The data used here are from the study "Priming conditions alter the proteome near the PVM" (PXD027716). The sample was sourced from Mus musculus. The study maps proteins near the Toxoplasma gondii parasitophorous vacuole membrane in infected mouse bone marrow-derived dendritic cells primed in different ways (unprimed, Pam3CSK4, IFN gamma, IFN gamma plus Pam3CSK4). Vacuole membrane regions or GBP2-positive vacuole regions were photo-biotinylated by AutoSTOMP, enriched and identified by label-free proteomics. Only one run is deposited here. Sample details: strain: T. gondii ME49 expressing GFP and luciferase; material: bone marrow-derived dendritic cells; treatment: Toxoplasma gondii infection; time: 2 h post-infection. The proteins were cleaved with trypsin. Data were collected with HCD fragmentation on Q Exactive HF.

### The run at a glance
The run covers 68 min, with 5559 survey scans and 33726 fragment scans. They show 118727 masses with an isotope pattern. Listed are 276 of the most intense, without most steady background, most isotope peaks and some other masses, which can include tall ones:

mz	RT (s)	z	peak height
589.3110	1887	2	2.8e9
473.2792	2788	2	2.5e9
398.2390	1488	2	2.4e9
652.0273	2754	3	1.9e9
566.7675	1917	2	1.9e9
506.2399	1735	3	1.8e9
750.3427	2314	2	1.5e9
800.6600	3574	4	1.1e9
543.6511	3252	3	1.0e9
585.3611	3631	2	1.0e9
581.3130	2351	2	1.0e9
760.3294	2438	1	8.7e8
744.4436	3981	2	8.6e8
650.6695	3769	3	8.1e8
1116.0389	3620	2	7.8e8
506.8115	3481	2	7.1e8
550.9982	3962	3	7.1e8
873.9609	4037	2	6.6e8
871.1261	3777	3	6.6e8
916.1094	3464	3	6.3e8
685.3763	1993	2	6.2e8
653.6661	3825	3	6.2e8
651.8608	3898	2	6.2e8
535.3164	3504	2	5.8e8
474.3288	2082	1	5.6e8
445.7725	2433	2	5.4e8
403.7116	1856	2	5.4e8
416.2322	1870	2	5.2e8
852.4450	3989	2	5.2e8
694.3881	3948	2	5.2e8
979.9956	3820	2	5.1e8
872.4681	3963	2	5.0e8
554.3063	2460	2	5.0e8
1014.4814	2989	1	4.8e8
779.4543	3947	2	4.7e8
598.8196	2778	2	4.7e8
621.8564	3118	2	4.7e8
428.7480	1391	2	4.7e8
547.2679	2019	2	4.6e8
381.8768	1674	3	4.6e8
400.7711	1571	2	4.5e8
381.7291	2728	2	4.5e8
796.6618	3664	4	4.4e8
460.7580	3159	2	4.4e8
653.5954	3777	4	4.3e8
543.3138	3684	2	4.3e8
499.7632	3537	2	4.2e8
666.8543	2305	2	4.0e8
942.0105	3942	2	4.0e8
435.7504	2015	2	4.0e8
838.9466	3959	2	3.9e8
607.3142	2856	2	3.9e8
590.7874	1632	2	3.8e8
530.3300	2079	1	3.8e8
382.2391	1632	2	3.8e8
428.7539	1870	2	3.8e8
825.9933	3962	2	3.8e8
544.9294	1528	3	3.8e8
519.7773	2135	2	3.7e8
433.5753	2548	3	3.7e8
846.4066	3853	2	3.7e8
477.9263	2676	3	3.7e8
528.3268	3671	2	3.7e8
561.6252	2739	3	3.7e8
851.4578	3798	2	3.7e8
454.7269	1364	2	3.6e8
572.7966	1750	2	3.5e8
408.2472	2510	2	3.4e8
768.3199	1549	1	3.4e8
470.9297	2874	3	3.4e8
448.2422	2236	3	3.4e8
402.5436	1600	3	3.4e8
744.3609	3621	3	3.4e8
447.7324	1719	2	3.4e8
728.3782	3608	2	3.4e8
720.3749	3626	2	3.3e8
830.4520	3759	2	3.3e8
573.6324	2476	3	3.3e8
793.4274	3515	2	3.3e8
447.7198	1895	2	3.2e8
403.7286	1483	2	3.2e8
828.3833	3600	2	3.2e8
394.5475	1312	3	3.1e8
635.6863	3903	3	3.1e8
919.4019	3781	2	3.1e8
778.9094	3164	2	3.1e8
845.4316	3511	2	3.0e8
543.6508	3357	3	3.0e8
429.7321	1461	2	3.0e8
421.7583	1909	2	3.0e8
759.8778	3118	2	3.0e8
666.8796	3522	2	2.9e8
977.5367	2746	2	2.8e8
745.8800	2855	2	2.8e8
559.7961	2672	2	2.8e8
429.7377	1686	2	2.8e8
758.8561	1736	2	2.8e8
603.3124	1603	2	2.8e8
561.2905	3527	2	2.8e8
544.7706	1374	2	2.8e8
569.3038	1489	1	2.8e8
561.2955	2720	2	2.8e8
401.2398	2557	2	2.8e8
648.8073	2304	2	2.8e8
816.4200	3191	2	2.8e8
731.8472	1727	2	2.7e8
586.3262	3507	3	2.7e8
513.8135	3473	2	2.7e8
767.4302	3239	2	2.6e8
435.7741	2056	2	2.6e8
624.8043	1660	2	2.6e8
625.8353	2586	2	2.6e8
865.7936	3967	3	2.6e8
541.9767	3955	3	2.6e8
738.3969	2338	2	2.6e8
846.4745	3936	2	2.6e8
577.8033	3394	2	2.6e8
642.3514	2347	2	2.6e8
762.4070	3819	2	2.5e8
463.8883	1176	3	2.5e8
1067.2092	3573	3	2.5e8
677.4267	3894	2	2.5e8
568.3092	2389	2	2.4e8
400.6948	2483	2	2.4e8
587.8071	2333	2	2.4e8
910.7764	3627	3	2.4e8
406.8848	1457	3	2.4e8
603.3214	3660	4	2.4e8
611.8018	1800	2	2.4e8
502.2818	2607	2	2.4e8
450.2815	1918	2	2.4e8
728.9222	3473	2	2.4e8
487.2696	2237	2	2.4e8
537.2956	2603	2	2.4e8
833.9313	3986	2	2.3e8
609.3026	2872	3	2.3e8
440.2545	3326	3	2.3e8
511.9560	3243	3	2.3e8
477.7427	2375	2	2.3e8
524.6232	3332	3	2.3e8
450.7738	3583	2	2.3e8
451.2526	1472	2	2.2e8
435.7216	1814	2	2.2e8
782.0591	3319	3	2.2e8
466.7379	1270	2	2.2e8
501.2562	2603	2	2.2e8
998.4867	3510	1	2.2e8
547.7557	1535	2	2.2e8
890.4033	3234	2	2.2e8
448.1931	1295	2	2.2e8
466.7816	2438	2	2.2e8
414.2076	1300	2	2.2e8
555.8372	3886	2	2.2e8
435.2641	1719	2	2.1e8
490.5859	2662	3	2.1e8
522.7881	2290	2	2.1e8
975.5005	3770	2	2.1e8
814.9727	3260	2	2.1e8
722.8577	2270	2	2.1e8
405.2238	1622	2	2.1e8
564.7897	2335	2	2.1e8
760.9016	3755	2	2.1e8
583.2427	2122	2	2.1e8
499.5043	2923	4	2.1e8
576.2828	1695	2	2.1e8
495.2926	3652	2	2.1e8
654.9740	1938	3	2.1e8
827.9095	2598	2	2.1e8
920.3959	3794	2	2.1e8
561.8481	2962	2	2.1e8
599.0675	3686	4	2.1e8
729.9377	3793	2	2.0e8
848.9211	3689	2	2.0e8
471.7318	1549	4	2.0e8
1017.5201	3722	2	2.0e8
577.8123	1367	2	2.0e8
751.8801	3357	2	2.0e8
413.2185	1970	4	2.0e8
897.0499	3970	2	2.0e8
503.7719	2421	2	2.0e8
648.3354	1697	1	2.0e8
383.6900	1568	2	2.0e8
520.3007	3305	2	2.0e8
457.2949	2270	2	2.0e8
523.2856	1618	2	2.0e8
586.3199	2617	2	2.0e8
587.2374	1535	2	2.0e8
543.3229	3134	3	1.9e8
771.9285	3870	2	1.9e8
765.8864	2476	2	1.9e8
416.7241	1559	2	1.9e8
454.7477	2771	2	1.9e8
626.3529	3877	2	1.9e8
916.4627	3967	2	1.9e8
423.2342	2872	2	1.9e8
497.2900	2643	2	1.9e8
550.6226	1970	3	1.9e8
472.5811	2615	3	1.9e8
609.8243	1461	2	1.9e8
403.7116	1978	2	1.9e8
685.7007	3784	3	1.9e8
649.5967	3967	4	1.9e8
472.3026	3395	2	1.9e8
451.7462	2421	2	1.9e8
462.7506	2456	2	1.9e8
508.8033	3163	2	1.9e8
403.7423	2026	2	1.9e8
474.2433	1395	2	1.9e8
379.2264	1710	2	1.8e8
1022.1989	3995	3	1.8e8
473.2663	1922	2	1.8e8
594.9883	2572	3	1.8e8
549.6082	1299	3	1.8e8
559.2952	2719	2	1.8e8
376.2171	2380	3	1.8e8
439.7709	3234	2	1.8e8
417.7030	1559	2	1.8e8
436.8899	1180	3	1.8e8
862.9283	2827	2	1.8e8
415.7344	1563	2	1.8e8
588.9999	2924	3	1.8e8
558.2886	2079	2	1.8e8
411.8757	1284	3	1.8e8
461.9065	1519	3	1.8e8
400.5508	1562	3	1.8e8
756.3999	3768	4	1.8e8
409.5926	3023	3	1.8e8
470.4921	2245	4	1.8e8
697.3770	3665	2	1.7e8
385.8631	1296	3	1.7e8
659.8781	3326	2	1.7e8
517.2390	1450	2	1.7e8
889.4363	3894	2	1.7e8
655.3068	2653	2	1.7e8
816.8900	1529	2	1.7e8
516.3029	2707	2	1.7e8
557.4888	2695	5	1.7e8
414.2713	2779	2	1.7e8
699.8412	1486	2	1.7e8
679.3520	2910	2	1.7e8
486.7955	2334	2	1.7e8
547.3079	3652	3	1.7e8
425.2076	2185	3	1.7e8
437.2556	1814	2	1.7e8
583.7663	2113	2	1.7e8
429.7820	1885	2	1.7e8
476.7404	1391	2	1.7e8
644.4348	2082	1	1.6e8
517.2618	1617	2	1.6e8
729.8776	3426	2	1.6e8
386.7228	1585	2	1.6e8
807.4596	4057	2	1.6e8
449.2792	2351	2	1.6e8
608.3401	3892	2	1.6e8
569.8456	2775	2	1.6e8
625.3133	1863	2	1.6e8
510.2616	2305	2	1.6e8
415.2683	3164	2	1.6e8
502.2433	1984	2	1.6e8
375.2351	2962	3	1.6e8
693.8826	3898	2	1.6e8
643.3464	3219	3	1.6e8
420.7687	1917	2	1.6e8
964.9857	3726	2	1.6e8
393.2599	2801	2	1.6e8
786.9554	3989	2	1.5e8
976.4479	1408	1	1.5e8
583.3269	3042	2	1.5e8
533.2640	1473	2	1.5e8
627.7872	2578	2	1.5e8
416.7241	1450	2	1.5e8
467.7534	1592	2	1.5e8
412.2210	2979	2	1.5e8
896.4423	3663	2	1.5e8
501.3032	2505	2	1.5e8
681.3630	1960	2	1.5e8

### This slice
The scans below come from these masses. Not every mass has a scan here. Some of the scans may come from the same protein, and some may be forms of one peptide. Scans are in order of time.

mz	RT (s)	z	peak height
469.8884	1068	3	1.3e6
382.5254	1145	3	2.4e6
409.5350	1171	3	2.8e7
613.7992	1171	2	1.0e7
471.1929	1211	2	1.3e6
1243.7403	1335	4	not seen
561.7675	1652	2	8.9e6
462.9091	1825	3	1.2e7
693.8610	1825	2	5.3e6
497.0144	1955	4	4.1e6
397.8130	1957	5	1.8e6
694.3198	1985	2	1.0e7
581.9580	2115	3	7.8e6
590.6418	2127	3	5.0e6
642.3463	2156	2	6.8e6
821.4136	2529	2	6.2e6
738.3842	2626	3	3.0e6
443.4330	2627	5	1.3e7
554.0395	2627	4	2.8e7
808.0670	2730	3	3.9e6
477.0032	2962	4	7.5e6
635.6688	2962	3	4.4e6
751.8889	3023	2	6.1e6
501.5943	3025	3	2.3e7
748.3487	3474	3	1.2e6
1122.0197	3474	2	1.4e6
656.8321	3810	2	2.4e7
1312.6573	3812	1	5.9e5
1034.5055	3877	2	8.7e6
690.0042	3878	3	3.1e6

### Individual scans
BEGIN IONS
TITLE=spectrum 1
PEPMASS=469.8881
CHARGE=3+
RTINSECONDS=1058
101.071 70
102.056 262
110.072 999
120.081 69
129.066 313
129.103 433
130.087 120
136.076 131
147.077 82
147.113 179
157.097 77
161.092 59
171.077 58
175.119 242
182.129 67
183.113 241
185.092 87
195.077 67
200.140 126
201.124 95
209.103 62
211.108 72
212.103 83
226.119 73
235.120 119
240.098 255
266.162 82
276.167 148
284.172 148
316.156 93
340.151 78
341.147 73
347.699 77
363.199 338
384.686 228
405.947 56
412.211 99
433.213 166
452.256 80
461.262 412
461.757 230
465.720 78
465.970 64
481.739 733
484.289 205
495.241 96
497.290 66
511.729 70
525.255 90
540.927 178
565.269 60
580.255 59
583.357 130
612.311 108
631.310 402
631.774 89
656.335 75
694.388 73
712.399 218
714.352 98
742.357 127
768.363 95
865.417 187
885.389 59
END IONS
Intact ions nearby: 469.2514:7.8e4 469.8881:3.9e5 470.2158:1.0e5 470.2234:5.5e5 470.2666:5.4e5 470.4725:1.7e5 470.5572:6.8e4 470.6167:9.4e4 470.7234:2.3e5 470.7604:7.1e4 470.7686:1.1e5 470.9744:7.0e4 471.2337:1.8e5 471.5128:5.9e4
Top candidate: EQTSPPHPEETR - confident
Peaks accounted for: y(1) 175.119; y(2) 276.167; y(5) 631.310; y(5)²⁺ 316.156; y(6) 768.363; y(6)²⁺ 384.686; y(7) 865.417; y(7)²⁺ 433.213; y(8)²⁺ 481.739; y(9)²⁺ 525.255; b(2)-H2O 240.098; b(3)-H2O 341.147; a(1) 102.056; imm Q 101.071; imm H 110.072

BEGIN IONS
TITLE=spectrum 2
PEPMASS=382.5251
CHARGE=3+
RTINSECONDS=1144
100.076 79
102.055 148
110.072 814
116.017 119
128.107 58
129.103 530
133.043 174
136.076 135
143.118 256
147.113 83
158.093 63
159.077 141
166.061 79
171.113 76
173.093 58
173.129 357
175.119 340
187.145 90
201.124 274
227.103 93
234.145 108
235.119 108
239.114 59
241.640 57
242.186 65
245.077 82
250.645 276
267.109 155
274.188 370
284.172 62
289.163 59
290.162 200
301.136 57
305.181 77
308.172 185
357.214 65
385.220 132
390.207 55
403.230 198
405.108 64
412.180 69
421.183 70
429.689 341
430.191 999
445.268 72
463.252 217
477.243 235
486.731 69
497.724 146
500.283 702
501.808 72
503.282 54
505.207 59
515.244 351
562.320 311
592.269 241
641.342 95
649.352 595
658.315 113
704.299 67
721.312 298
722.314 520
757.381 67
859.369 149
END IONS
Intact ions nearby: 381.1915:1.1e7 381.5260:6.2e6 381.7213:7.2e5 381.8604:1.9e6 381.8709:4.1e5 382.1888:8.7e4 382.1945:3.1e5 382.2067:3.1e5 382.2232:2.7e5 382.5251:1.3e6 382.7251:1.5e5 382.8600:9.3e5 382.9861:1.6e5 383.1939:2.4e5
Top candidate: LKDEC(+57.02)PEVR - confident
Peaks accounted for: y(1) 175.119; y(2) 274.188; y(3) 403.230; y(4) 500.283; y(4)²⁺ 250.645; b(2) 242.186; b(3) 357.214; y(1)-NH3 158.093; y(3)-H2O 385.220; y(4)-H2O²⁺ 241.640; b(4)-NH3²⁺ 235.119; imm E 102.055; imm C(cam) 133.043

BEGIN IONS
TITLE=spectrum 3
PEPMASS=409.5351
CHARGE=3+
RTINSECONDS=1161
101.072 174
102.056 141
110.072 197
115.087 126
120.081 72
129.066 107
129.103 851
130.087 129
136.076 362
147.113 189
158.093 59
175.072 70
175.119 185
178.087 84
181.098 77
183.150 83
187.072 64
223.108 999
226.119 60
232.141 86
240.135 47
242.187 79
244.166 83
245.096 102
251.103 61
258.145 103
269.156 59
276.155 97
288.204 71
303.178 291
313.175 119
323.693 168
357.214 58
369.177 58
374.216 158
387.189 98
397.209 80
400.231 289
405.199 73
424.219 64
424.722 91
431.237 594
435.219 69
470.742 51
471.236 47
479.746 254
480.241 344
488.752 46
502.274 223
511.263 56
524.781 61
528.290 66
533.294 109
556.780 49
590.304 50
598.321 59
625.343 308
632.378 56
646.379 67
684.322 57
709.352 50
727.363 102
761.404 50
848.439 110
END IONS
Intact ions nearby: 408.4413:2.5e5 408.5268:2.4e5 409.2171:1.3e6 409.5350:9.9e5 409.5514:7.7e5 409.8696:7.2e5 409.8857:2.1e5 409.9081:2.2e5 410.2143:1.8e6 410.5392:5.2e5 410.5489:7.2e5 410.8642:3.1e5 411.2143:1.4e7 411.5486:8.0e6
Top candidate: SYQSDLKEEK - confident
Peaks accounted for: y(1) 147.113; y(2) 276.155; y(3) 405.199; y(4) 533.294; y(5) 646.379; y(5)²⁺ 323.693; y(6) 761.404; y(7) 848.439; y(7)²⁺ 424.722; y(8)²⁺ 488.752; b(2) 251.103; y(1)-H2O 129.103; y(1)-NH3 130.087; y(2)-H2O 258.145; y(3)-H2O 387.189; y(8)-H2O²⁺ 479.746; y(8)-NH3²⁺ 480.241; a(2) 223.108; imm Q 101.072; imm E 102.056; imm Y 136.076
Further peaks fit a co-eluting peptide: IKDPM(+15.99)PQGAPR, 3+, precursor 409.22. Ions: y(1) 175.119; b(2) 242.187; b(3) 357.214; y(4) 400.231; y(5) 528.290; y(6) 625.343

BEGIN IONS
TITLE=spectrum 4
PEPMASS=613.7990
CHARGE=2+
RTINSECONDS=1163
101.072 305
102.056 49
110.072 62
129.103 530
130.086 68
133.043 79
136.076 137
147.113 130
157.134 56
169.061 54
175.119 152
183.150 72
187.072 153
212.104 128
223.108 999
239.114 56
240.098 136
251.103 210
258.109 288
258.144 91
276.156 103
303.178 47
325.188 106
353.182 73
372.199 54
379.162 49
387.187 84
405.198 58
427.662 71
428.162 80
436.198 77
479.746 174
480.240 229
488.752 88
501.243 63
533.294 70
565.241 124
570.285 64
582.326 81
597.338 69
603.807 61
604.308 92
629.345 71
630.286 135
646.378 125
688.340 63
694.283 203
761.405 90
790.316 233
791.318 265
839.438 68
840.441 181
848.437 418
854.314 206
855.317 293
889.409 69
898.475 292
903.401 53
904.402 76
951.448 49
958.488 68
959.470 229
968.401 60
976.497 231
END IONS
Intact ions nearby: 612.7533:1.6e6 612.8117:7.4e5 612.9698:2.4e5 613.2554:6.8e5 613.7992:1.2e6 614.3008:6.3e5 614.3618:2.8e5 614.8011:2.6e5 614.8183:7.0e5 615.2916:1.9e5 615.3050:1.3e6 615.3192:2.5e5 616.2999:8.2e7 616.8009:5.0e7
The same neutral mass as scan 3, in a different charge state and at about the same time. The peaks in common include that scan's y(1), y(2), y(3), y(4), y(5), y(6), y(7) and y(8)²⁺.
Top candidate: SYQSDLKEEK - confident
Peaks accounted for: y(1) 147.113; y(2) 276.156; y(3) 405.198; y(4) 533.294; y(5) 646.378; y(6) 761.405; y(7) 848.437; y(8) 976.497; y(8)²⁺ 488.752; y(9)²⁺ 570.285; b(2) 251.103; b(3) 379.162; b(8) 951.448; y(1)-H2O 129.103; y(1)-NH3 130.086; y(2)-H2O 258.144; y(3)-H2O 387.187; y(6)-H2O²⁺ 372.199; y(8)-H2O 958.488; y(8)-NH3 959.470; y(8)-H2O²⁺ 479.746; y(8)-NH3²⁺ 480.240; a(2) 223.108; imm Q 101.072; imm E 102.056; imm Y 136.076
Further peaks fit a co-eluting peptide: EGALC(+57.02)EENM(+15.99)R, 2+, precursor 612.75. Ions: y(1) 175.119; b(2) 187.072; b(3) 258.109; y(3) 436.198; y(4) 565.241; y(5) 694.283; y(6) 854.314

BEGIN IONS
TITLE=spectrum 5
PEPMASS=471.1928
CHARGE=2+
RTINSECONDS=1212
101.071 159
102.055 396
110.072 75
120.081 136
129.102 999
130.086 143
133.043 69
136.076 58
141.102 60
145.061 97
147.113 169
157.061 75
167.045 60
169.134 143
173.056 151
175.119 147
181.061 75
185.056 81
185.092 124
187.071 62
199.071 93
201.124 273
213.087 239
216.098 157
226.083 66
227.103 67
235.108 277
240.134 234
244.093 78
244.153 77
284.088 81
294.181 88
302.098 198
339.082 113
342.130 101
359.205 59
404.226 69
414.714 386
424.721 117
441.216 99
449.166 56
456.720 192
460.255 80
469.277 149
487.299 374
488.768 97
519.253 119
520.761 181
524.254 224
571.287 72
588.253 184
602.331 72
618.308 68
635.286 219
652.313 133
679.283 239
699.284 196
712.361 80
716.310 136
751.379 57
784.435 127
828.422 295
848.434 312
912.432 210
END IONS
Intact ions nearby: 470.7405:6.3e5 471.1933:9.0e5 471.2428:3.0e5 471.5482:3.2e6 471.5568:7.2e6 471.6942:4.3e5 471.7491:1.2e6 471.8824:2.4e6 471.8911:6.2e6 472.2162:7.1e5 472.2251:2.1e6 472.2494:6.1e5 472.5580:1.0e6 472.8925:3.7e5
Top candidate: DFC(+57.02)DTQR - probable
Peaks accounted for: y(1) 175.119; y(3) 404.226; y(4) 519.253; y(5) 679.283; a(2) 235.108; imm Q 101.071; imm F 120.081; imm C(cam) 133.043
Further peaks fit a co-eluting peptide: NEEKPVQM(+15.99)M(+15.99)FK, 3+, precursor 471.56. Ions: y(1) 147.113; b(2) 244.093; y(2) 294.181; y(3) 441.216; y(4) 588.253; y(5) 716.310; y(7) 912.432

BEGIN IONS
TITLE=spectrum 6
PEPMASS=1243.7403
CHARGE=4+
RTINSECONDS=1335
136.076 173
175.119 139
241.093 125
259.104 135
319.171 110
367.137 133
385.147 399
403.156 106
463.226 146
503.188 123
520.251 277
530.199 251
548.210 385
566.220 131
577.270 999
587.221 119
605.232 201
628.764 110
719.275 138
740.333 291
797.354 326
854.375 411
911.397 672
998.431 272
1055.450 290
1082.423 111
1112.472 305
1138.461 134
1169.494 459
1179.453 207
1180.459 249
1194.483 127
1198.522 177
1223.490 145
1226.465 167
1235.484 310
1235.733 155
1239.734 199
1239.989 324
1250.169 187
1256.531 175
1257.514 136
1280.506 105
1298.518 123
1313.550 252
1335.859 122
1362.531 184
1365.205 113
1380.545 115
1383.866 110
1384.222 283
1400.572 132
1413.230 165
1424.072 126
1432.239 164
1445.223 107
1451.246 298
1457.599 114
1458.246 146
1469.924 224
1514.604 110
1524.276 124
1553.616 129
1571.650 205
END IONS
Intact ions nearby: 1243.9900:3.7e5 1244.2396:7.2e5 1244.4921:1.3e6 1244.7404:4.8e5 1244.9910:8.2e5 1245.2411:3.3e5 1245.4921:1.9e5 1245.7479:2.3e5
Top candidate: no peptide assigned

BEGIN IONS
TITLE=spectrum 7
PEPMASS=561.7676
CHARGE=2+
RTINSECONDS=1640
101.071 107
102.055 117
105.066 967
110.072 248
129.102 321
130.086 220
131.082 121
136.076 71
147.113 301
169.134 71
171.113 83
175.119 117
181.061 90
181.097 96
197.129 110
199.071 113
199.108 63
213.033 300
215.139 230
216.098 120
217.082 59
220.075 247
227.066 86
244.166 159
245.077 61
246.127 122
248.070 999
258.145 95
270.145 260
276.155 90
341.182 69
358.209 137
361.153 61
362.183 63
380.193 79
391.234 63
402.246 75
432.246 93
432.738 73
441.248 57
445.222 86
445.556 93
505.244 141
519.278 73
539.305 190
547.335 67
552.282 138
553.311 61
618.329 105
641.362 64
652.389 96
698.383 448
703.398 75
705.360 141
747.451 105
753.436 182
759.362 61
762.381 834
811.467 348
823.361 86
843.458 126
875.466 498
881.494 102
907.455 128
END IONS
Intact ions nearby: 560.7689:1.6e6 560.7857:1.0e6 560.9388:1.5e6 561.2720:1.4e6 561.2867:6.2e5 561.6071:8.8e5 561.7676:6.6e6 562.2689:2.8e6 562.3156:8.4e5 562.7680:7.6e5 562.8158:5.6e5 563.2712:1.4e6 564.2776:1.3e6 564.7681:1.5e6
Top candidate: SC(+57.02)LGSIM(+15.99)NPK - confident
Peaks accounted for: y(1) 147.113; y(2) 244.166; y(3) 358.209; y(4) 505.244; y(5) 618.329; y(6) 705.360; y(7) 762.381; y(8) 875.466; b(2) 248.070; b(3) 361.153; y(1)-H2O 129.102; y(1)-NH3 130.086; y(3)-NH3 341.182; y(4)-CH4SO 441.248; y(6)-CH4SO 641.362; y(7)-CH4SO 698.383; y(8)-CH4SO 811.467; a(2) 220.075; int LGS 258.145
Further peaks fit a co-eluting peptide: SQGM(+15.99)ALSLGDK, 2+, precursor 561.78. Ions: b(2) 216.098; y(4) 432.246; y(5) 519.278; y(7) 703.398; y(9) 907.455

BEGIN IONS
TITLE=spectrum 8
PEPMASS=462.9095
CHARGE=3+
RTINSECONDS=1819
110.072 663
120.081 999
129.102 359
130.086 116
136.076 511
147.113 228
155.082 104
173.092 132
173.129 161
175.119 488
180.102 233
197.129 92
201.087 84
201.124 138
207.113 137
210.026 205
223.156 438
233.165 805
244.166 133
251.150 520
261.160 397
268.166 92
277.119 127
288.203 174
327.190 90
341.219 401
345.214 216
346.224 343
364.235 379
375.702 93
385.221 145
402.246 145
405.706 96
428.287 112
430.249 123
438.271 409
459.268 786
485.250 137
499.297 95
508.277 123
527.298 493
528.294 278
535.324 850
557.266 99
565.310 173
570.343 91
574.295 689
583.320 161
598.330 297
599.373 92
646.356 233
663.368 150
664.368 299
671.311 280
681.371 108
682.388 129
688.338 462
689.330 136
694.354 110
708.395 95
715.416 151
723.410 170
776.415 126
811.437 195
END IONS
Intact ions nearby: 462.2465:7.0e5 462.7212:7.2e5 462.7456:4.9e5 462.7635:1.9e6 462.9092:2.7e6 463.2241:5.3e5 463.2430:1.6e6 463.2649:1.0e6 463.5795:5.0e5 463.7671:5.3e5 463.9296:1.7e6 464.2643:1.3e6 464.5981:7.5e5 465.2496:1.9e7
Top candidate: HILYATNN(+0.98)GNIR - confident
Peaks accounted for: y(1) 175.119; y(2) 288.203; y(3) 402.246; y(4) 459.268; y(5) 574.295; y(6) 688.338; b(2) 251.150; b(3) 364.235; b(4) 527.298; b(5) 598.330; y(3)-NH3 385.221; y(5)-NH3 557.266; y(6)-NH3 671.311; b(3)-H2O 346.224; b(6)-H2O 681.371; a(2) 223.156; a(5) 570.343; int AT-H2O 155.082; int AT 173.092; imm H 110.072; imm Y 136.076

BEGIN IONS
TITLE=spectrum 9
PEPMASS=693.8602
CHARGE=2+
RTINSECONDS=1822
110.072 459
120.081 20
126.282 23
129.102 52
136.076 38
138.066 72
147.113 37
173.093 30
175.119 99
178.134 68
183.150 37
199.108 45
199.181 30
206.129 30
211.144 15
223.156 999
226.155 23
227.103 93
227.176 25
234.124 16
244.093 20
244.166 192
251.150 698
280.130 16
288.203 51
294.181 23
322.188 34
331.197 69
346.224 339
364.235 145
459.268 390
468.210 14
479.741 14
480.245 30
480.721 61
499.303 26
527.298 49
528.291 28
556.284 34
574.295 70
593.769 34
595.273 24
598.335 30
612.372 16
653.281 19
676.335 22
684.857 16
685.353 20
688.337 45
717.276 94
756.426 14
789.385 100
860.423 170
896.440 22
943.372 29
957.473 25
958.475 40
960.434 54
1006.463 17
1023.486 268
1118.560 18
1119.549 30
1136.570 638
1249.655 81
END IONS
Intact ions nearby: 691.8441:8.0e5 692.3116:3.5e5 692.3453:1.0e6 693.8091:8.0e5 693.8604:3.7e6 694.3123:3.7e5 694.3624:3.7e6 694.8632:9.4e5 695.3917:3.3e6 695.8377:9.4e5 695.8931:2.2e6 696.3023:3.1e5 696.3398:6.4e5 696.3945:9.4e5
The same neutral mass as scan 8, in a different charge state and at about the same time. Recurring here: scan 8's b(3), b(4), b(5), y(1), y(2), y(4), y(5) and y(6).
Top candidate: HILYATNN(+0.98)GNIR - confident
Peaks accounted for: y(1) 175.119; y(2) 288.203; y(4) 459.268; y(5) 574.295; y(6) 688.337; y(7) 789.385; y(8) 860.423; y(9) 1023.486; y(10) 1136.570; y(11) 1249.655; b(2) 251.150; b(3) 364.235; b(4) 527.298; b(5) 598.335; y(9)-NH3 1006.463; y(10)-H2O 1118.560; y(10)-NH3 1119.549; b(3)-H2O 346.224; a(2) 223.156; a(4) 499.303; parent-H2O²⁺ 684.857; parent-NH3²⁺ 685.353; int AT 173.093; int IL-CO 199.181; int IL 227.176; imm H 110.072; imm Y 136.076

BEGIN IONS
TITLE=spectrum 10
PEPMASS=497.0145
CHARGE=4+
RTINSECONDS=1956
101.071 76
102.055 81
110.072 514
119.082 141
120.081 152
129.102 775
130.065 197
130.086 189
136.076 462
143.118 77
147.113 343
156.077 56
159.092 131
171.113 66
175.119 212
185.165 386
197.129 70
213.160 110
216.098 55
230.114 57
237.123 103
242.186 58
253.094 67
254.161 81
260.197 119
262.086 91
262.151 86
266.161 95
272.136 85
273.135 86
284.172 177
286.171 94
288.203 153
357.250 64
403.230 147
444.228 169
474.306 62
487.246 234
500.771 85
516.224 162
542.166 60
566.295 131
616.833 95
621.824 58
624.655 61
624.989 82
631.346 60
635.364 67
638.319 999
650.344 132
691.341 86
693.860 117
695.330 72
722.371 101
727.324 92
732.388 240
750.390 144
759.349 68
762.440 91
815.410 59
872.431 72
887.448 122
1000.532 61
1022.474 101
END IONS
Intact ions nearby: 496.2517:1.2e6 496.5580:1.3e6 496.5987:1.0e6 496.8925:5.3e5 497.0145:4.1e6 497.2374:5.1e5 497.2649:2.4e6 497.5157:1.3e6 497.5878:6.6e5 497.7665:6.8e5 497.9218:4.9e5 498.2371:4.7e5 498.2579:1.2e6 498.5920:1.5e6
Top candidate: IKNWGSGEILHDTLHHK - confident
Peaks accounted for: y(1) 147.113; y(2) 284.172; y(5) 635.364; y(6) 750.390; y(7) 887.448; y(7)²⁺ 444.228; y(8) 1000.532; y(8)²⁺ 500.771; y(11)²⁺ 650.344; y(12)²⁺ 693.860; y(13)²⁺ 722.371; y(14)²⁺ 815.410; y(16)³⁺ 624.655; b(2) 242.186; b(8) 872.431; y(1)-H2O 129.102; y(1)-NH3 130.086; y(2)-H2O 266.161; imm E 102.055; imm H 110.072; imm W 159.092; y(16)³⁺ isotope 624.989

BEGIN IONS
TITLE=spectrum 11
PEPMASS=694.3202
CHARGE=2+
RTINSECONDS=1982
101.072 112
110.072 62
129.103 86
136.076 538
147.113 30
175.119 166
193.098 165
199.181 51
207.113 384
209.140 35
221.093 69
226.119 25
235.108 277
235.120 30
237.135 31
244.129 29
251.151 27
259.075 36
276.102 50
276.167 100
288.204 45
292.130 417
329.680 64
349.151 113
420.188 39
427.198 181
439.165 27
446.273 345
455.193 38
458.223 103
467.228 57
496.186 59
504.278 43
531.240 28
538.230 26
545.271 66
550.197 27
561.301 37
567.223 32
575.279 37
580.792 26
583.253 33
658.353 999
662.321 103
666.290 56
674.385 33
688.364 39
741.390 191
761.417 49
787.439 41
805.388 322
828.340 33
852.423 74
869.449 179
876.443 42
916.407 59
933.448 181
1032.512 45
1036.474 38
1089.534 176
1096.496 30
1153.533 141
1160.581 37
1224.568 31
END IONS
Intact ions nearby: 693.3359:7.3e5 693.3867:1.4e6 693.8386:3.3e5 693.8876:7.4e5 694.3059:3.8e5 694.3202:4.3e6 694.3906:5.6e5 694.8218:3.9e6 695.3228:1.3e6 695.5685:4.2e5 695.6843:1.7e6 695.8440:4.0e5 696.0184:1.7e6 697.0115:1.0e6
Top candidate: YAGYQM(+15.99)PDGTIR - confident
Peaks accounted for: y(1) 175.119; y(2) 288.204; y(4) 446.273; y(5) 561.301; y(6) 658.353; y(6)²⁺ 329.680; y(7) 805.388; y(8) 933.448; y(8)²⁺ 467.228; y(10) 1153.533; y(11) 1224.568; b(2) 235.108; b(3) 292.130; b(4) 455.193; b(5) 583.253; y(7)-CH4SO 741.390; y(8)-CH4SO 869.449; y(8)-H2O²⁺ 458.223; y(9)-CH4SO 1032.512; y(10)-CH4SO 1089.534; b(6)-CH4SO 666.290; a(2) 207.113; a(4) 427.198; parent-CH4SO²⁺ 662.321; int GY-CO 193.098; int GY 221.093; int QM(+15.99) 276.102; int GYQ 349.151; int AGYQ 420.188; int YQM(+15.99) 439.165; int GYQM(+15.99) 496.186; imm Q 101.072; imm Y 136.076

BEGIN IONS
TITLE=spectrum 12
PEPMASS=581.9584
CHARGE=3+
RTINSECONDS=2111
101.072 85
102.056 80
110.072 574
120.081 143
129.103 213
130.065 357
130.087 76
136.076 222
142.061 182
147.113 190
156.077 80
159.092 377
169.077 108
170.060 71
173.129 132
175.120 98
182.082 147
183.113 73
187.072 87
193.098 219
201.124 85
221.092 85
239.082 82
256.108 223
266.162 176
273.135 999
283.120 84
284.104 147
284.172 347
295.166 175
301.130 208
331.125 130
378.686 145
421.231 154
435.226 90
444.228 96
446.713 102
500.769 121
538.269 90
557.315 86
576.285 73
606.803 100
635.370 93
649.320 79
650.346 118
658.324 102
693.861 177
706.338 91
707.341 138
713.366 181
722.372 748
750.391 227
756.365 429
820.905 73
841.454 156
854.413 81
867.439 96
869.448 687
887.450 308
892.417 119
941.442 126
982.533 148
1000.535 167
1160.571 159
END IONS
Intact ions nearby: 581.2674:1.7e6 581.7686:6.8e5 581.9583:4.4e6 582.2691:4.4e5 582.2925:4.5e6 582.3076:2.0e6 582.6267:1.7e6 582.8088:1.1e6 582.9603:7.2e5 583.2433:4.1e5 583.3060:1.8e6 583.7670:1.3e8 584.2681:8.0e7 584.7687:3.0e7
Relative to scan 10, the neutral mass is about 241.18 Da lighter. The peaks in common include that scan's y(6), y(7), y(7)²⁺, y(8), y(8)²⁺, y(11)²⁺, y(12)²⁺ and y(13)²⁺.
Top candidate: NWGSGEILHDTLHHK - confident
Peaks accounted for: y(1) 147.113; y(2) 284.172; y(3) 421.231; y(6) 750.391; y(7) 887.450; y(7)²⁺ 444.228; y(8) 1000.535; y(8)²⁺ 500.769; y(9)²⁺ 557.315; y(11)²⁺ 650.346; y(12)²⁺ 693.861; y(13)²⁺ 722.372; b(2) 301.130; y(1)-H2O 129.103; y(1)-NH3 130.087; y(2)-H2O 266.162; y(7)-H2O²⁺ 435.226; y(8)-H2O 982.533; y(13)-H2O²⁺ 713.366; b(2)-H2O 283.120; b(2)-NH3 284.104; a(2) 273.135; parent-NH3³⁺ 576.285; int GE 187.072; int GSGE 331.125; imm E 102.056; imm H 110.072; imm W 159.092

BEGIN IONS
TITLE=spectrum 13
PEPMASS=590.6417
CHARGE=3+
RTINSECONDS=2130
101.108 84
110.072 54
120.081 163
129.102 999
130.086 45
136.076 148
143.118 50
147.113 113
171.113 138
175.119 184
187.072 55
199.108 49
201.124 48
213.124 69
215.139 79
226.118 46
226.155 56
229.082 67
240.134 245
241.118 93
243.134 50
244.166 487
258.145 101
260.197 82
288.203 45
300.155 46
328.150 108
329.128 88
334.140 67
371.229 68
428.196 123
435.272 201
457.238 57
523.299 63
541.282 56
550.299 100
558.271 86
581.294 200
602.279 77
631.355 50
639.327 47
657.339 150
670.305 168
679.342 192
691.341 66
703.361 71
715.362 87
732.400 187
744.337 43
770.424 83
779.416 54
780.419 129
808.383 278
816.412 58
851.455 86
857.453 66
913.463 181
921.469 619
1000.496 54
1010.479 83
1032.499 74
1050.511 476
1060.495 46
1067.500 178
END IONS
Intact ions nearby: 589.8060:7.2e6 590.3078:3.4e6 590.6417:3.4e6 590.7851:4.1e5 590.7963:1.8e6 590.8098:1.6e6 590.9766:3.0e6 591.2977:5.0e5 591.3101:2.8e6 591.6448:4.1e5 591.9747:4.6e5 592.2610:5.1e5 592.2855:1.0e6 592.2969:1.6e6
Top candidate: KTPC(+57.02)AVLSPTIQDDPK - confident
Peaks accounted for: y(1) 147.113; y(2) 244.166; y(5) 602.279; y(6) 715.362; y(7) 816.412; y(8) 913.463; y(8)²⁺ 457.238; y(9) 1000.496; b(5) 558.271; b(6) 657.339; b(7) 770.424; b(8) 857.453; y(1)-H2O 129.102; y(1)-NH3 130.086; y(2)-H2O 226.155; b(2)-NH3 213.124; b(6)-H2O 639.327; a(1) 101.108; int PC(+57.02)A 329.128; int PC(+57.02)AV 428.196; int PC(+57.02)AVL 541.282; int PTIQDD 670.305
Further peaks fit a co-eluting peptide: KELEEDFIR, 2+, precursor 589.81. Ions: y(1) 175.119; b(2) 258.145; y(2) 288.203; b(3) 371.229; y(3) 435.272; y(4) 550.299; y(5) 679.342; b(6) 744.337; y(6) 808.383; y(7) 921.469; y(8) 1050.511

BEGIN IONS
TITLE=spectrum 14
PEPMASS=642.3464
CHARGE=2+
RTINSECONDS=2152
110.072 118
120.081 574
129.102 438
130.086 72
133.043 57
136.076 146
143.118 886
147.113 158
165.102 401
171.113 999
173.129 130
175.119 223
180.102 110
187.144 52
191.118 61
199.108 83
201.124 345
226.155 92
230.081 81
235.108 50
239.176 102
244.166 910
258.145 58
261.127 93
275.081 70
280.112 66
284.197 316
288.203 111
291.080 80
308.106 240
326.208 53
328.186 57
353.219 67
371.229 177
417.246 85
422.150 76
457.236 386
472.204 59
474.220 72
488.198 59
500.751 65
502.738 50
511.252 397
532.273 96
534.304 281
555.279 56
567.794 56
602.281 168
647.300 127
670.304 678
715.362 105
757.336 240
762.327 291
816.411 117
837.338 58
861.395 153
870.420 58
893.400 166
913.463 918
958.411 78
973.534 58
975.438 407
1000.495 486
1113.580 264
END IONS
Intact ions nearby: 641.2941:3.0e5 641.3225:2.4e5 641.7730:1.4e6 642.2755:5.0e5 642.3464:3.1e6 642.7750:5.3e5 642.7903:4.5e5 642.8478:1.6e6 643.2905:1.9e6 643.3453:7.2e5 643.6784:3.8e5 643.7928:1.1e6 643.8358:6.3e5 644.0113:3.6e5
Relative to scan 13, the neutral mass is about 486.23 Da lighter. The peaks in common include that scan's y(1), y(2), y(5), y(6), y(7), y(8), y(8)²⁺ and y(9). Shifted by that mass: scan 13's b(6) to 171.113 (b(2) here), b(7) to 284.197 (b(3) here), b(8) to 371.229 (b(4) here).
Top candidate: AVLSPTIQDDPK - confident
Peaks accounted for: y(1) 147.113; y(2) 244.166; y(4) 474.220; y(5) 602.281; y(6) 715.362; y(7) 816.411; y(8) 913.463; y(8)²⁺ 457.236; y(9) 1000.495; y(9)²⁺ 500.751; y(10) 1113.580; b(2) 171.113; b(3) 284.197; b(4) 371.229; y(1)-H2O 129.102; y(1)-NH3 130.086; y(2)-H2O 226.155; b(4)-H2O 353.219; a(2) 143.118; int LS-CO 173.129; int PT 199.108; int LS 201.124; int IQDD 472.204; int PTIQD 555.279; int PTIQDD 670.304

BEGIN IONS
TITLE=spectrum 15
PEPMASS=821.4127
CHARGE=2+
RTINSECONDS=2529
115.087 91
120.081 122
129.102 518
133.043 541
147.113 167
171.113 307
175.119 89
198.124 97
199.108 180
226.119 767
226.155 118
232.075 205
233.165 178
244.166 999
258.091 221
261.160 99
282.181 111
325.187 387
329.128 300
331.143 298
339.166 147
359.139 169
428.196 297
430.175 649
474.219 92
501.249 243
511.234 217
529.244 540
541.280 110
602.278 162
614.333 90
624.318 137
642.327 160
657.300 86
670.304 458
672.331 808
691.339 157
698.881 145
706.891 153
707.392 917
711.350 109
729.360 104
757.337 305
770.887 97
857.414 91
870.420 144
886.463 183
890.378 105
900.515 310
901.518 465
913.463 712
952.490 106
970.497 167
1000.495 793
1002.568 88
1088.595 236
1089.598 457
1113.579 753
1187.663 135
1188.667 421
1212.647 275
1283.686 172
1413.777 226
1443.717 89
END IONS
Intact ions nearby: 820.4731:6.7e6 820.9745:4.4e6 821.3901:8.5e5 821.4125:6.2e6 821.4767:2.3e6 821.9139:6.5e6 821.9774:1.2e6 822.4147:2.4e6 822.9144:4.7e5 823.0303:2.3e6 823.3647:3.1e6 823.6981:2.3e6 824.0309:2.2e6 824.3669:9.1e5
Against scan 13, this peptide measures about 128.09 Da lighter. The peaks in common include scan 13's y(1), y(2), y(5), y(8) and y(9). Shifted by that mass: that scan's b(5) to 430.175 (b(4) here), b(6) to 529.244 (b(5) here), b(7) to 642.327 (b(6) here), b(8) to 729.360 (b(7) here).
Top candidate: TPC(+57.02)AVLSPTIQDDPK - confident
Peaks accounted for: y(1) 147.113; y(2) 244.166; y(4) 474.219; y(5) 602.278; y(8) 913.463; y(9) 1000.495; y(10) 1113.579; y(11) 1212.647; y(12) 1283.686; y(13) 1443.717; y(14)²⁺ 770.887; b(2) 199.108; b(3) 359.139; b(4) 430.175; b(5) 529.244; b(6) 642.327; b(7) 729.360; y(1)-H2O 129.102; y(2)-H2O 226.155; b(5)-H2O 511.234; b(6)-H2O 624.318; b(7)-H2O 711.350; a(2) 171.113; a(3) 331.143; a(5) 501.249; a(6) 614.333; int PC(+57.02)A 329.128; int PC(+57.02)AV 428.196; int PC(+57.02)AVL 541.280; int PTIQDD 670.304; imm C(cam) 133.043

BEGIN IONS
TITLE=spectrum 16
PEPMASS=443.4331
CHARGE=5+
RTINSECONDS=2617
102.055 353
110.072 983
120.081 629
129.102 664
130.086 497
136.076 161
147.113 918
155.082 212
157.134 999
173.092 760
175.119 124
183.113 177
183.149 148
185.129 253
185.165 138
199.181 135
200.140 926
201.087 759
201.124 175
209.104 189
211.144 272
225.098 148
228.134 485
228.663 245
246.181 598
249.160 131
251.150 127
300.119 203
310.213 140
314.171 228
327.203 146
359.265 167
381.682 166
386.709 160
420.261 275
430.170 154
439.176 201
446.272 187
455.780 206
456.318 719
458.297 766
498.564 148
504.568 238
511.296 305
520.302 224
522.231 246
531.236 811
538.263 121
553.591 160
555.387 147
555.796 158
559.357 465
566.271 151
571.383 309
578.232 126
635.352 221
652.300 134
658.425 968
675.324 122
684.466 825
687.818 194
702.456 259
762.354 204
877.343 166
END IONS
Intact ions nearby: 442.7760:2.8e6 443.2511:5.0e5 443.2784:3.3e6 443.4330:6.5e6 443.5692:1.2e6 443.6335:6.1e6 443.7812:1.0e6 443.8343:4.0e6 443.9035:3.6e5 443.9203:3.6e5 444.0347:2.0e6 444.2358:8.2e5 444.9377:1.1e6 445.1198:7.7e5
Top candidate: AISHEHSPSDLEAHFVPLVK - confident
Peaks accounted for: y(1) 147.113; y(2) 246.181; y(3) 359.265; y(4) 456.318; y(4)²⁺ 228.663; y(5) 555.387; y(6) 702.456; y(7)²⁺ 420.261; y(8)²⁺ 455.780; y(9)²⁺ 520.302; b(2) 185.129; b(5) 538.263; b(6) 675.324; b(7) 762.354; b(7)²⁺ 381.682; b(10)²⁺ 531.236; b(12)²⁺ 652.300; b(13)²⁺ 687.818; b(14)³⁺ 504.568; b(15)³⁺ 553.591; y(1)-H2O 129.102; y(1)-NH3 130.086; y(9)-H2O²⁺ 511.296; b(10)-H2O²⁺ 522.231; a(2) 157.134; int IS-H2O 183.113; int PL-CO 183.149; int IS 201.124; int AH 209.104; int PL 211.144; int SH 225.098; int PSD 300.119; int VPL 310.213; imm E 102.055; imm H 110.072; imm F 120.081
Further peaks fit a co-eluting peptide: AELLPTIK, 2+, precursor 442.78. Ions: b(2) 201.087; b(3) 314.171; y(4) 458.297; y(5) 571.383; y(6) 684.466

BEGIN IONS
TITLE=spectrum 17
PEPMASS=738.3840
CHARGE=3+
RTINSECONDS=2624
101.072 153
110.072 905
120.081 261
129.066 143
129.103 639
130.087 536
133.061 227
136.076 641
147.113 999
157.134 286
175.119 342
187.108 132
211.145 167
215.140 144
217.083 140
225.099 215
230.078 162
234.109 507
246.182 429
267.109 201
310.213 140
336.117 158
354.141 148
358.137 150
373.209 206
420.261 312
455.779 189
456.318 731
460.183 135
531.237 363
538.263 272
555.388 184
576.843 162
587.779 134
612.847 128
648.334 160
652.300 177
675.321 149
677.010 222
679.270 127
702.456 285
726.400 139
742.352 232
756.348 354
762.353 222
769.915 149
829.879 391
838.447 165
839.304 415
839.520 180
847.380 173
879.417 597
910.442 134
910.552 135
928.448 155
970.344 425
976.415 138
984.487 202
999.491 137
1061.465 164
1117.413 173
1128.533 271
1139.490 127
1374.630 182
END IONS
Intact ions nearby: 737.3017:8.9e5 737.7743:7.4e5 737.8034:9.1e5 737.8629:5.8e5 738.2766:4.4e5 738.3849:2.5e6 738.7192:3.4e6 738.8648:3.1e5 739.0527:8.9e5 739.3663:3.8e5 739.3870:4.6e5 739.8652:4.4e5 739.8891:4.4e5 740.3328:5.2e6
The same neutral mass as scan 16, in a different charge state and at about the same time. Recurring here: scan 16's b(12)²⁺, y(1), y(2), y(4), y(5), y(6), y(7)²⁺ and y(8)²⁺.
Top candidate: AISHEHSPSDLEAHFVPLVK - confident
Peaks accounted for: y(1) 147.113; y(2) 246.182; y(4) 456.318; y(5) 555.388; y(6) 702.456; y(7) 839.520; y(7)²⁺ 420.261; y(8) 910.552; y(8)²⁺ 455.779; y(10)²⁺ 576.843; y(13)²⁺ 726.400; y(14)²⁺ 769.915; y(15)²⁺ 838.447; y(18)³⁺ 677.010; b(5) 538.263; b(6) 675.321; b(7) 762.353; b(10) 1061.465; b(10)²⁺ 531.237; b(11)²⁺ 587.779; b(12)²⁺ 652.300; b(13) 1374.630; b(14)²⁺ 756.348; b(15)²⁺ 829.879; b(16)²⁺ 879.417; b(18)²⁺ 984.487; y(1)-H2O 129.103; y(1)-NH3 130.087; a(2) 157.134; int PL 211.145; int SH 225.099; int HE 267.109; int VPL 310.213; int SHE 354.141; imm H 110.072; imm F 120.081

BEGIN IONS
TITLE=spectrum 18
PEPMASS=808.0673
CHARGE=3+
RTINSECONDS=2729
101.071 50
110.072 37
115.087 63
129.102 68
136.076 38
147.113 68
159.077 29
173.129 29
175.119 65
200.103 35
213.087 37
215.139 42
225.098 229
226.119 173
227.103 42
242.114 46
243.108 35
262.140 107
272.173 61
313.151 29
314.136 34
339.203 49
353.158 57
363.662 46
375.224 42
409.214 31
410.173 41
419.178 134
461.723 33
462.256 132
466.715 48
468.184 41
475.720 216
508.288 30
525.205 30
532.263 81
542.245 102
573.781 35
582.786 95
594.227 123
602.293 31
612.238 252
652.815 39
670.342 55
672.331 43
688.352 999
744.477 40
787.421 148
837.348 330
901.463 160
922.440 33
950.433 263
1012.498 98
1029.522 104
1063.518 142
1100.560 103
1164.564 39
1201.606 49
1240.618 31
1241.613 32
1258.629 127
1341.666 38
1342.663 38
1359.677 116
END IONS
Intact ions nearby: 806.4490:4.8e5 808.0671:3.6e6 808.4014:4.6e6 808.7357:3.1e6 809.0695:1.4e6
Top candidate: SHQN(+0.98)GSPQLLTGTAQNVPESLDK - confident
Peaks accounted for: y(1) 147.113; y(2) 262.140; y(3) 375.224; y(4) 462.256; y(6) 688.352; y(7) 787.421; y(8) 901.463; y(9) 1029.522; y(10) 1100.560; y(11) 1201.606; y(12) 1258.629; y(13) 1359.677; b(2) 225.098; b(3) 353.158; b(4) 468.184; b(5) 525.205; b(6) 612.238; b(8) 837.348; b(8)²⁺ 419.178; b(9) 950.433; b(9)²⁺ 475.720; b(10) 1063.518; b(10)²⁺ 532.263; b(11) 1164.564; b(11)²⁺ 582.786; y(1)-H2O 129.102; y(6)-H2O 670.342; y(9)-NH3 1012.498; y(12)-H2O 1240.618; y(12)-NH3 1241.613; y(13)-H2O 1341.666; b(6)-H2O 594.227; b(8)-H2O²⁺ 410.173; b(9)-H2O²⁺ 466.715; b(11)-H2O²⁺ 573.781; b(12)-H2O²⁺ 602.293; b(13)-H2O²⁺ 652.815; a(9) 922.440; int TG 159.077; int AQ 200.103; int LT 215.139; int PQ 226.119; int PE 227.103; int GSP 242.114; int QN 243.108; int SPQ 313.151; int PES 314.136; int PQL 339.203; int PESLD 542.245; imm Q 101.071; imm H 110.072; y(13)-H2O isotope 1342.663

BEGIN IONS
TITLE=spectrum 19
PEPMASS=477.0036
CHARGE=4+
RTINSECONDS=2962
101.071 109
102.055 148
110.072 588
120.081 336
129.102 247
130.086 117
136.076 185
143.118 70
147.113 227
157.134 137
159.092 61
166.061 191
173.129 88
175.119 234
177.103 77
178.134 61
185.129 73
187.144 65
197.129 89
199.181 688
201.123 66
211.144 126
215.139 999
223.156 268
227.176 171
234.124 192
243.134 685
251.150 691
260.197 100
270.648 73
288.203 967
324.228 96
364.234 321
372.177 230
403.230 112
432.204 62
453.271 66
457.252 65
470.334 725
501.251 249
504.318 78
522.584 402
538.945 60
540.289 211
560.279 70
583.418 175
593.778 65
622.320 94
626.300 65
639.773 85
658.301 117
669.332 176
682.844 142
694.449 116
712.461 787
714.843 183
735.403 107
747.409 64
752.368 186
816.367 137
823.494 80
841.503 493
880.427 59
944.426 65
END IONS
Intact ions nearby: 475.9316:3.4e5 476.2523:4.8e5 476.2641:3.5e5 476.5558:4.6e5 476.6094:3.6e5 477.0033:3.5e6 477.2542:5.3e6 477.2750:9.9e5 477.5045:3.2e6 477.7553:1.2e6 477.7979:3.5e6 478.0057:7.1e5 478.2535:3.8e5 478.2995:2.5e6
Top candidate: LLLHLEELQM(+15.99)EHDIR - confident
Peaks accounted for: y(1) 175.119; y(2) 288.203; y(3) 403.230; y(4) 540.289; y(4)²⁺ 270.648; y(5) 669.332; y(6) 816.367; y(7) 944.426; y(9)²⁺ 593.778; y(10)²⁺ 658.301; y(11)²⁺ 714.843; y(12)³⁺ 522.584; y(13)³⁺ 560.279; b(2) 227.176; y(6)-CH4SO 752.368; y(7)-CH4SO 880.427; y(10)-CH4SO²⁺ 626.300; y(11)-CH4SO²⁺ 682.844; a(2) 199.181; int LLH 364.234; int LEE 372.177; imm Q 101.071; imm E 102.055; imm H 110.072

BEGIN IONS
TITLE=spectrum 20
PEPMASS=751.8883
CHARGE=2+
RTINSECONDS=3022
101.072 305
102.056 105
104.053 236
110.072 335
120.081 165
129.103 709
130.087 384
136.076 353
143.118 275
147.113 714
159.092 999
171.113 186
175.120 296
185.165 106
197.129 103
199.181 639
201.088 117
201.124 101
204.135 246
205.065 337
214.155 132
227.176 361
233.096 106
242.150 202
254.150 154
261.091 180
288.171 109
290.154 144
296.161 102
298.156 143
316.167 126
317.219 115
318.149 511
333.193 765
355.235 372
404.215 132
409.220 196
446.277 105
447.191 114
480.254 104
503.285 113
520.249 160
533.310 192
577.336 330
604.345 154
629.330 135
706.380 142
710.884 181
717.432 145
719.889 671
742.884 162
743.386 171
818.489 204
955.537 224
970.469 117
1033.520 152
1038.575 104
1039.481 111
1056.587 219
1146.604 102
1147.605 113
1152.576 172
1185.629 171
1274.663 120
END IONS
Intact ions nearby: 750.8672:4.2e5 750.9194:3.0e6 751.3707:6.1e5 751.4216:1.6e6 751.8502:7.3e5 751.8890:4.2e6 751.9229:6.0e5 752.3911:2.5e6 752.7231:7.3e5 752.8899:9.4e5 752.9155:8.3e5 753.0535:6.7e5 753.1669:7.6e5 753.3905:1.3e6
Top candidate: M(+15.99)GLETHTLASLWK - confident
Peaks accounted for: y(1) 147.113; y(2) 333.193; y(3) 446.277; y(4) 533.310; y(5) 604.345; y(6) 717.432; y(8) 955.537; y(9) 1056.587; y(10) 1185.629; b(2) 205.065; b(3) 318.149; b(4) 447.191; b(9) 970.469; y(1)-H2O 129.103; y(1)-NH3 130.087; y(2)-NH3 316.167; y(9)-H2O 1038.575; b(3)-CH4SO 254.150; b(10)-H2O 1039.481; b(10)-H2O²⁺ 520.249; b(11)-H2O 1152.576; a(3) 290.154; parent-CH4SO²⁺ 719.889; parent-H2O²⁺ 742.884; int GL-CO 143.118; int GL 171.113; int SL 201.124; imm E 102.056; imm M 104.053; imm H 110.072; imm W 159.092; parent-H2O²⁺ isotope 743.386
Further peaks fit a co-eluting peptide: IIQINTDSLVQEK, 2+, precursor 750.92. Ions: b(2) 227.176; b(3) 355.235; y(3) 404.215; y(4) 503.285; y(9) 1033.520; y(10) 1146.604; y(11) 1274.663

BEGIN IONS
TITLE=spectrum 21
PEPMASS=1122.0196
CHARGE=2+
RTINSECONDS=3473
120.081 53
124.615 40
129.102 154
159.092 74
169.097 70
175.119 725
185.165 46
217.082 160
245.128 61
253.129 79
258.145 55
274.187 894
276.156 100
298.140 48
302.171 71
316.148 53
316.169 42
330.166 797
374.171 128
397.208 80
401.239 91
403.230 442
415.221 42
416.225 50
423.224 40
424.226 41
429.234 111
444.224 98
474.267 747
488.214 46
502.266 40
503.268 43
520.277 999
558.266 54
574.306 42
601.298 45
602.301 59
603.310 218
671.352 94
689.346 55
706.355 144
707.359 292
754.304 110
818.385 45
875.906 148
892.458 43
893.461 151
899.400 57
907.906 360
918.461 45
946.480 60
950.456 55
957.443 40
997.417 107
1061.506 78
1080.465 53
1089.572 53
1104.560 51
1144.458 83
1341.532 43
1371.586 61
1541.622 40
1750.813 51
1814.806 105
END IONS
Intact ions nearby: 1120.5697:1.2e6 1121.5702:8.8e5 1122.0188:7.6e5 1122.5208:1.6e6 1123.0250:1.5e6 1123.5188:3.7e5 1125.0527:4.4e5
Top candidate: TDLVPAFQNLM(+15.99)KDC(+47.98)EAEVR - probable
Peaks accounted for: y(1) 175.119; y(2) 274.187; y(3) 403.230; y(4) 474.267; y(5) 603.310; y(6) 754.304; y(8) 997.417; y(9) 1144.458; y(11) 1371.586; y(15) 1814.806; y(15)²⁺ 907.906; y(16)²⁺ 957.443; b(2) 217.082; b(3) 330.166; b(4) 429.234; y(9)-CH4SO 1080.465; y(15)-CH4SO 1750.813; y(15)-CH4SO²⁺ 875.906; y(15)-NH3²⁺ 899.400; a(3) 302.171; a(4) 401.239; int PA 169.097; int PAFQ 444.224; int NLM(+15.99)K 503.268; int PAFQN 558.266; int PAFQNL 671.352; imm F 120.081

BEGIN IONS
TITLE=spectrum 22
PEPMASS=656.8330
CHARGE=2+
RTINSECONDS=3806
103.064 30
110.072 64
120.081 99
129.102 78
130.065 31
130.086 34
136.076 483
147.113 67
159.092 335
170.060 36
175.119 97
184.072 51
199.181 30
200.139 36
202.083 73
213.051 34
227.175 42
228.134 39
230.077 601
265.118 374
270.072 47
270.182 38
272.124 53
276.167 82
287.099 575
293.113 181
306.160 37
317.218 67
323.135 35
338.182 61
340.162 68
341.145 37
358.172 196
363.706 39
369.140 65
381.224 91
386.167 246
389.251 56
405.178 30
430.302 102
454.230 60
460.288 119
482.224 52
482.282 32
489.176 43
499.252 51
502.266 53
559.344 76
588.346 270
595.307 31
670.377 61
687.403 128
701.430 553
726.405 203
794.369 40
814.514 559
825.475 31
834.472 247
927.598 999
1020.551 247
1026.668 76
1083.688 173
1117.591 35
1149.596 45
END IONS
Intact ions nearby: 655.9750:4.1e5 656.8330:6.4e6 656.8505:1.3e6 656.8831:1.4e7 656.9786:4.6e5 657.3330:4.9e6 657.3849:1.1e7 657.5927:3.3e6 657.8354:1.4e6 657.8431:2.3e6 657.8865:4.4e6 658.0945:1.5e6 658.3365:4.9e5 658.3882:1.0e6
Top candidate: YEWFQELGLK - confident
Peaks accounted for: y(1) 147.113; y(3) 317.218; y(4) 430.302; y(5) 559.344; y(6) 687.403; y(7) 834.472; y(8) 1020.551; y(9) 1149.596; b(2) 293.113; y(1)-H2O 129.102; y(1)-NH3 130.086; y(6)-NH3 670.377; y(8)-NH3²⁺ 502.266; a(2) 265.118; int FQE 405.178; imm F 120.081; imm Y 136.076; imm W 159.092
Further peaks fit a co-eluting peptide: NDGVLLLQALTR, 2+, precursor 656.88. Ions: y(1) 175.119; b(2) 230.077; y(2) 276.167; b(3) 287.099; b(4) 386.167; y(3) 389.251; y(4) 460.288; b(5) 499.252; y(5) 588.346; y(6) 701.430; y(7) 814.514; y(8) 927.598; y(9) 1026.668; y(10) 1083.688

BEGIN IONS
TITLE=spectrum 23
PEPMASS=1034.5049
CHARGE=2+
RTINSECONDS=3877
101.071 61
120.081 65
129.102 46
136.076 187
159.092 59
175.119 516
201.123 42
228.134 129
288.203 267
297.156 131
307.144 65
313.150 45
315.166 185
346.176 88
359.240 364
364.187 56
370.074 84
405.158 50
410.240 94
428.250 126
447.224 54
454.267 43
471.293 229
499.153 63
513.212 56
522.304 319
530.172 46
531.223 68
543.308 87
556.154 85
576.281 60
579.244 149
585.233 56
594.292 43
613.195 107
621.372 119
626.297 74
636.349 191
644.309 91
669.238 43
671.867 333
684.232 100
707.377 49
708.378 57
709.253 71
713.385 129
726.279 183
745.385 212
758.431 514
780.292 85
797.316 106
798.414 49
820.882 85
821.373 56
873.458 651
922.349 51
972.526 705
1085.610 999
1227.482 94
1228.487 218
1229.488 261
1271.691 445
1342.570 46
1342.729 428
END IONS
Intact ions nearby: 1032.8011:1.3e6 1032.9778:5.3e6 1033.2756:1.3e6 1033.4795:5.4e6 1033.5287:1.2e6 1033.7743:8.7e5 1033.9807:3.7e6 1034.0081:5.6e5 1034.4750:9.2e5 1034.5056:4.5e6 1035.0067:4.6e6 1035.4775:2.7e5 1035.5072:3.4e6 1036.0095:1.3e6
Top candidate: LNSLC(+47.98)M(+15.99)AWLVDHVYAIR - probable
Peaks accounted for: y(1) 175.119; y(2) 288.203; y(3) 359.240; y(4) 522.304; y(5) 621.372; y(6) 758.431; y(7) 873.458; y(8) 972.526; y(9) 1085.610; y(9)²⁺ 543.308; y(10) 1271.691; y(10)²⁺ 636.349; y(11) 1342.729; y(11)²⁺ 671.867; y(12)²⁺ 745.385; y(13)²⁺ 820.882; b(2) 228.134; b(3) 315.166; b(4) 428.250; b(5) 579.244; b(6) 726.279; b(7) 797.316; y(12)-CH4SO²⁺ 713.385; b(3)-H2O 297.156; b(4)-H2O 410.240; b(6)-NH3 709.253; b(7)-NH3 780.292; int SL 201.123; int C(+47.98)M(+15.99)A 370.074; int M(+15.99)AW 405.158; int SLC(+47.98)M(+15.99) 499.153; int C(+47.98)M(+15.99)AW 556.154; imm Y 136.076; imm W 159.092

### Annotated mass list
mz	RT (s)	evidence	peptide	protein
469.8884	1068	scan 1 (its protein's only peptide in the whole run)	EQTSPPHPEETR	Slc39a1 (rests on one peptide)
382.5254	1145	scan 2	LKDEC(+57.02)PEVR	Ppp2r1a (or a close relative)
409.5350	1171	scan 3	SYQSDLKEEK	Nos2
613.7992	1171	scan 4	SYQSDLKEEK	Nos2
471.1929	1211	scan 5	DFC(+57.02)DTQR	Nos2
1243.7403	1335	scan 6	unassigned	-
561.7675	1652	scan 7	SC(+57.02)LGSIM(+15.99)NPK	Nos2
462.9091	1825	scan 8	HILYATNN(+0.98)GNIR	Nos2
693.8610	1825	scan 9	HILYATNN(+0.98)GNIR	Nos2
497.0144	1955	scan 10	IKNWGSGEILHDTLHHK	Nos2
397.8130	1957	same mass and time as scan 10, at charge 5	IKNWGSGEILHDTLHHK	Nos2
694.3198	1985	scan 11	YAGYQM(+15.99)PDGTIR	Nos2
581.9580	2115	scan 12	NWGSGEILHDTLHHK	Nos2
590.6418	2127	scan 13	KTPC(+57.02)AVLSPTIQDDPK	Nos2
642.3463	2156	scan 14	AVLSPTIQDDPK	Nos2
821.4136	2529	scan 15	TPC(+57.02)AVLSPTIQDDPK	Nos2
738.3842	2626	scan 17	AISHEHSPSDLEAHFVPLVK	Ppp2r1a
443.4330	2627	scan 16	AISHEHSPSDLEAHFVPLVK	Ppp2r1a
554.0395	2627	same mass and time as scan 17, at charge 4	AISHEHSPSDLEAHFVPLVK	Ppp2r1a
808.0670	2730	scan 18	SHQN(+0.98)GSPQLLTGTAQNVPESLDK	Nos2
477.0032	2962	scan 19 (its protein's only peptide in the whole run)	LLLHLEELQM(+15.99)EHDIR	Mov10 (rests on one peptide)
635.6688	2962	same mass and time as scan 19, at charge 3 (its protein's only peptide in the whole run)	LLLHLEELQM(+15.99)EHDIR	Mov10 (rests on one peptide)
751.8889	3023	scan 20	M(+15.99)GLETHTLASLWK	Nos2
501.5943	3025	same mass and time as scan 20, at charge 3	M(+15.99)GLETHTLASLWK	Nos2
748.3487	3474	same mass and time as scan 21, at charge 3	TDLVPAFQNLM(+15.99)KDC(+47.98)EAEVR	Ppp2r1a
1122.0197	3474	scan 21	TDLVPAFQNLM(+15.99)KDC(+47.98)EAEVR	Ppp2r1a
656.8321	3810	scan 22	YEWFQELGLK	Nos2
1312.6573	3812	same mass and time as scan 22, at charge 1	YEWFQELGLK	Nos2
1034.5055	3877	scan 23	LNSLC(+47.98)M(+15.99)AWLVDHVYAIR	Ppp2r1a (or a close relative)
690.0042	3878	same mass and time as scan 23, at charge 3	LNSLC(+47.98)M(+15.99)AWLVDHVYAIR	Ppp2r1a (or a close relative)

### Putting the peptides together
- Scans 2, 16, 17, 21 and 23: 4 peptides of Serine/threonine-protein phosphatase 2A 65 kDa regulatory subunit A alpha isoform (Ppp2r1a, Q76MZ3). These scans cover residues 114-133, 281-299, 373-381 and 443-459 of its 589 residues. 2 of the peptides could also come from a close relative.
- Scans 3, 4, 5, 7, 8, 9, 10, 11, 12, 13, 14, 15, 18, 20 and 22: 13 peptides of Nitric oxide synthase, inducible (Nos2, P29477). These scans cover residues 13-22, 30-68, 81-97, 108-117, 224-235, 261-272, 330-339, 376-382 and 393-405 of its 1144 residues.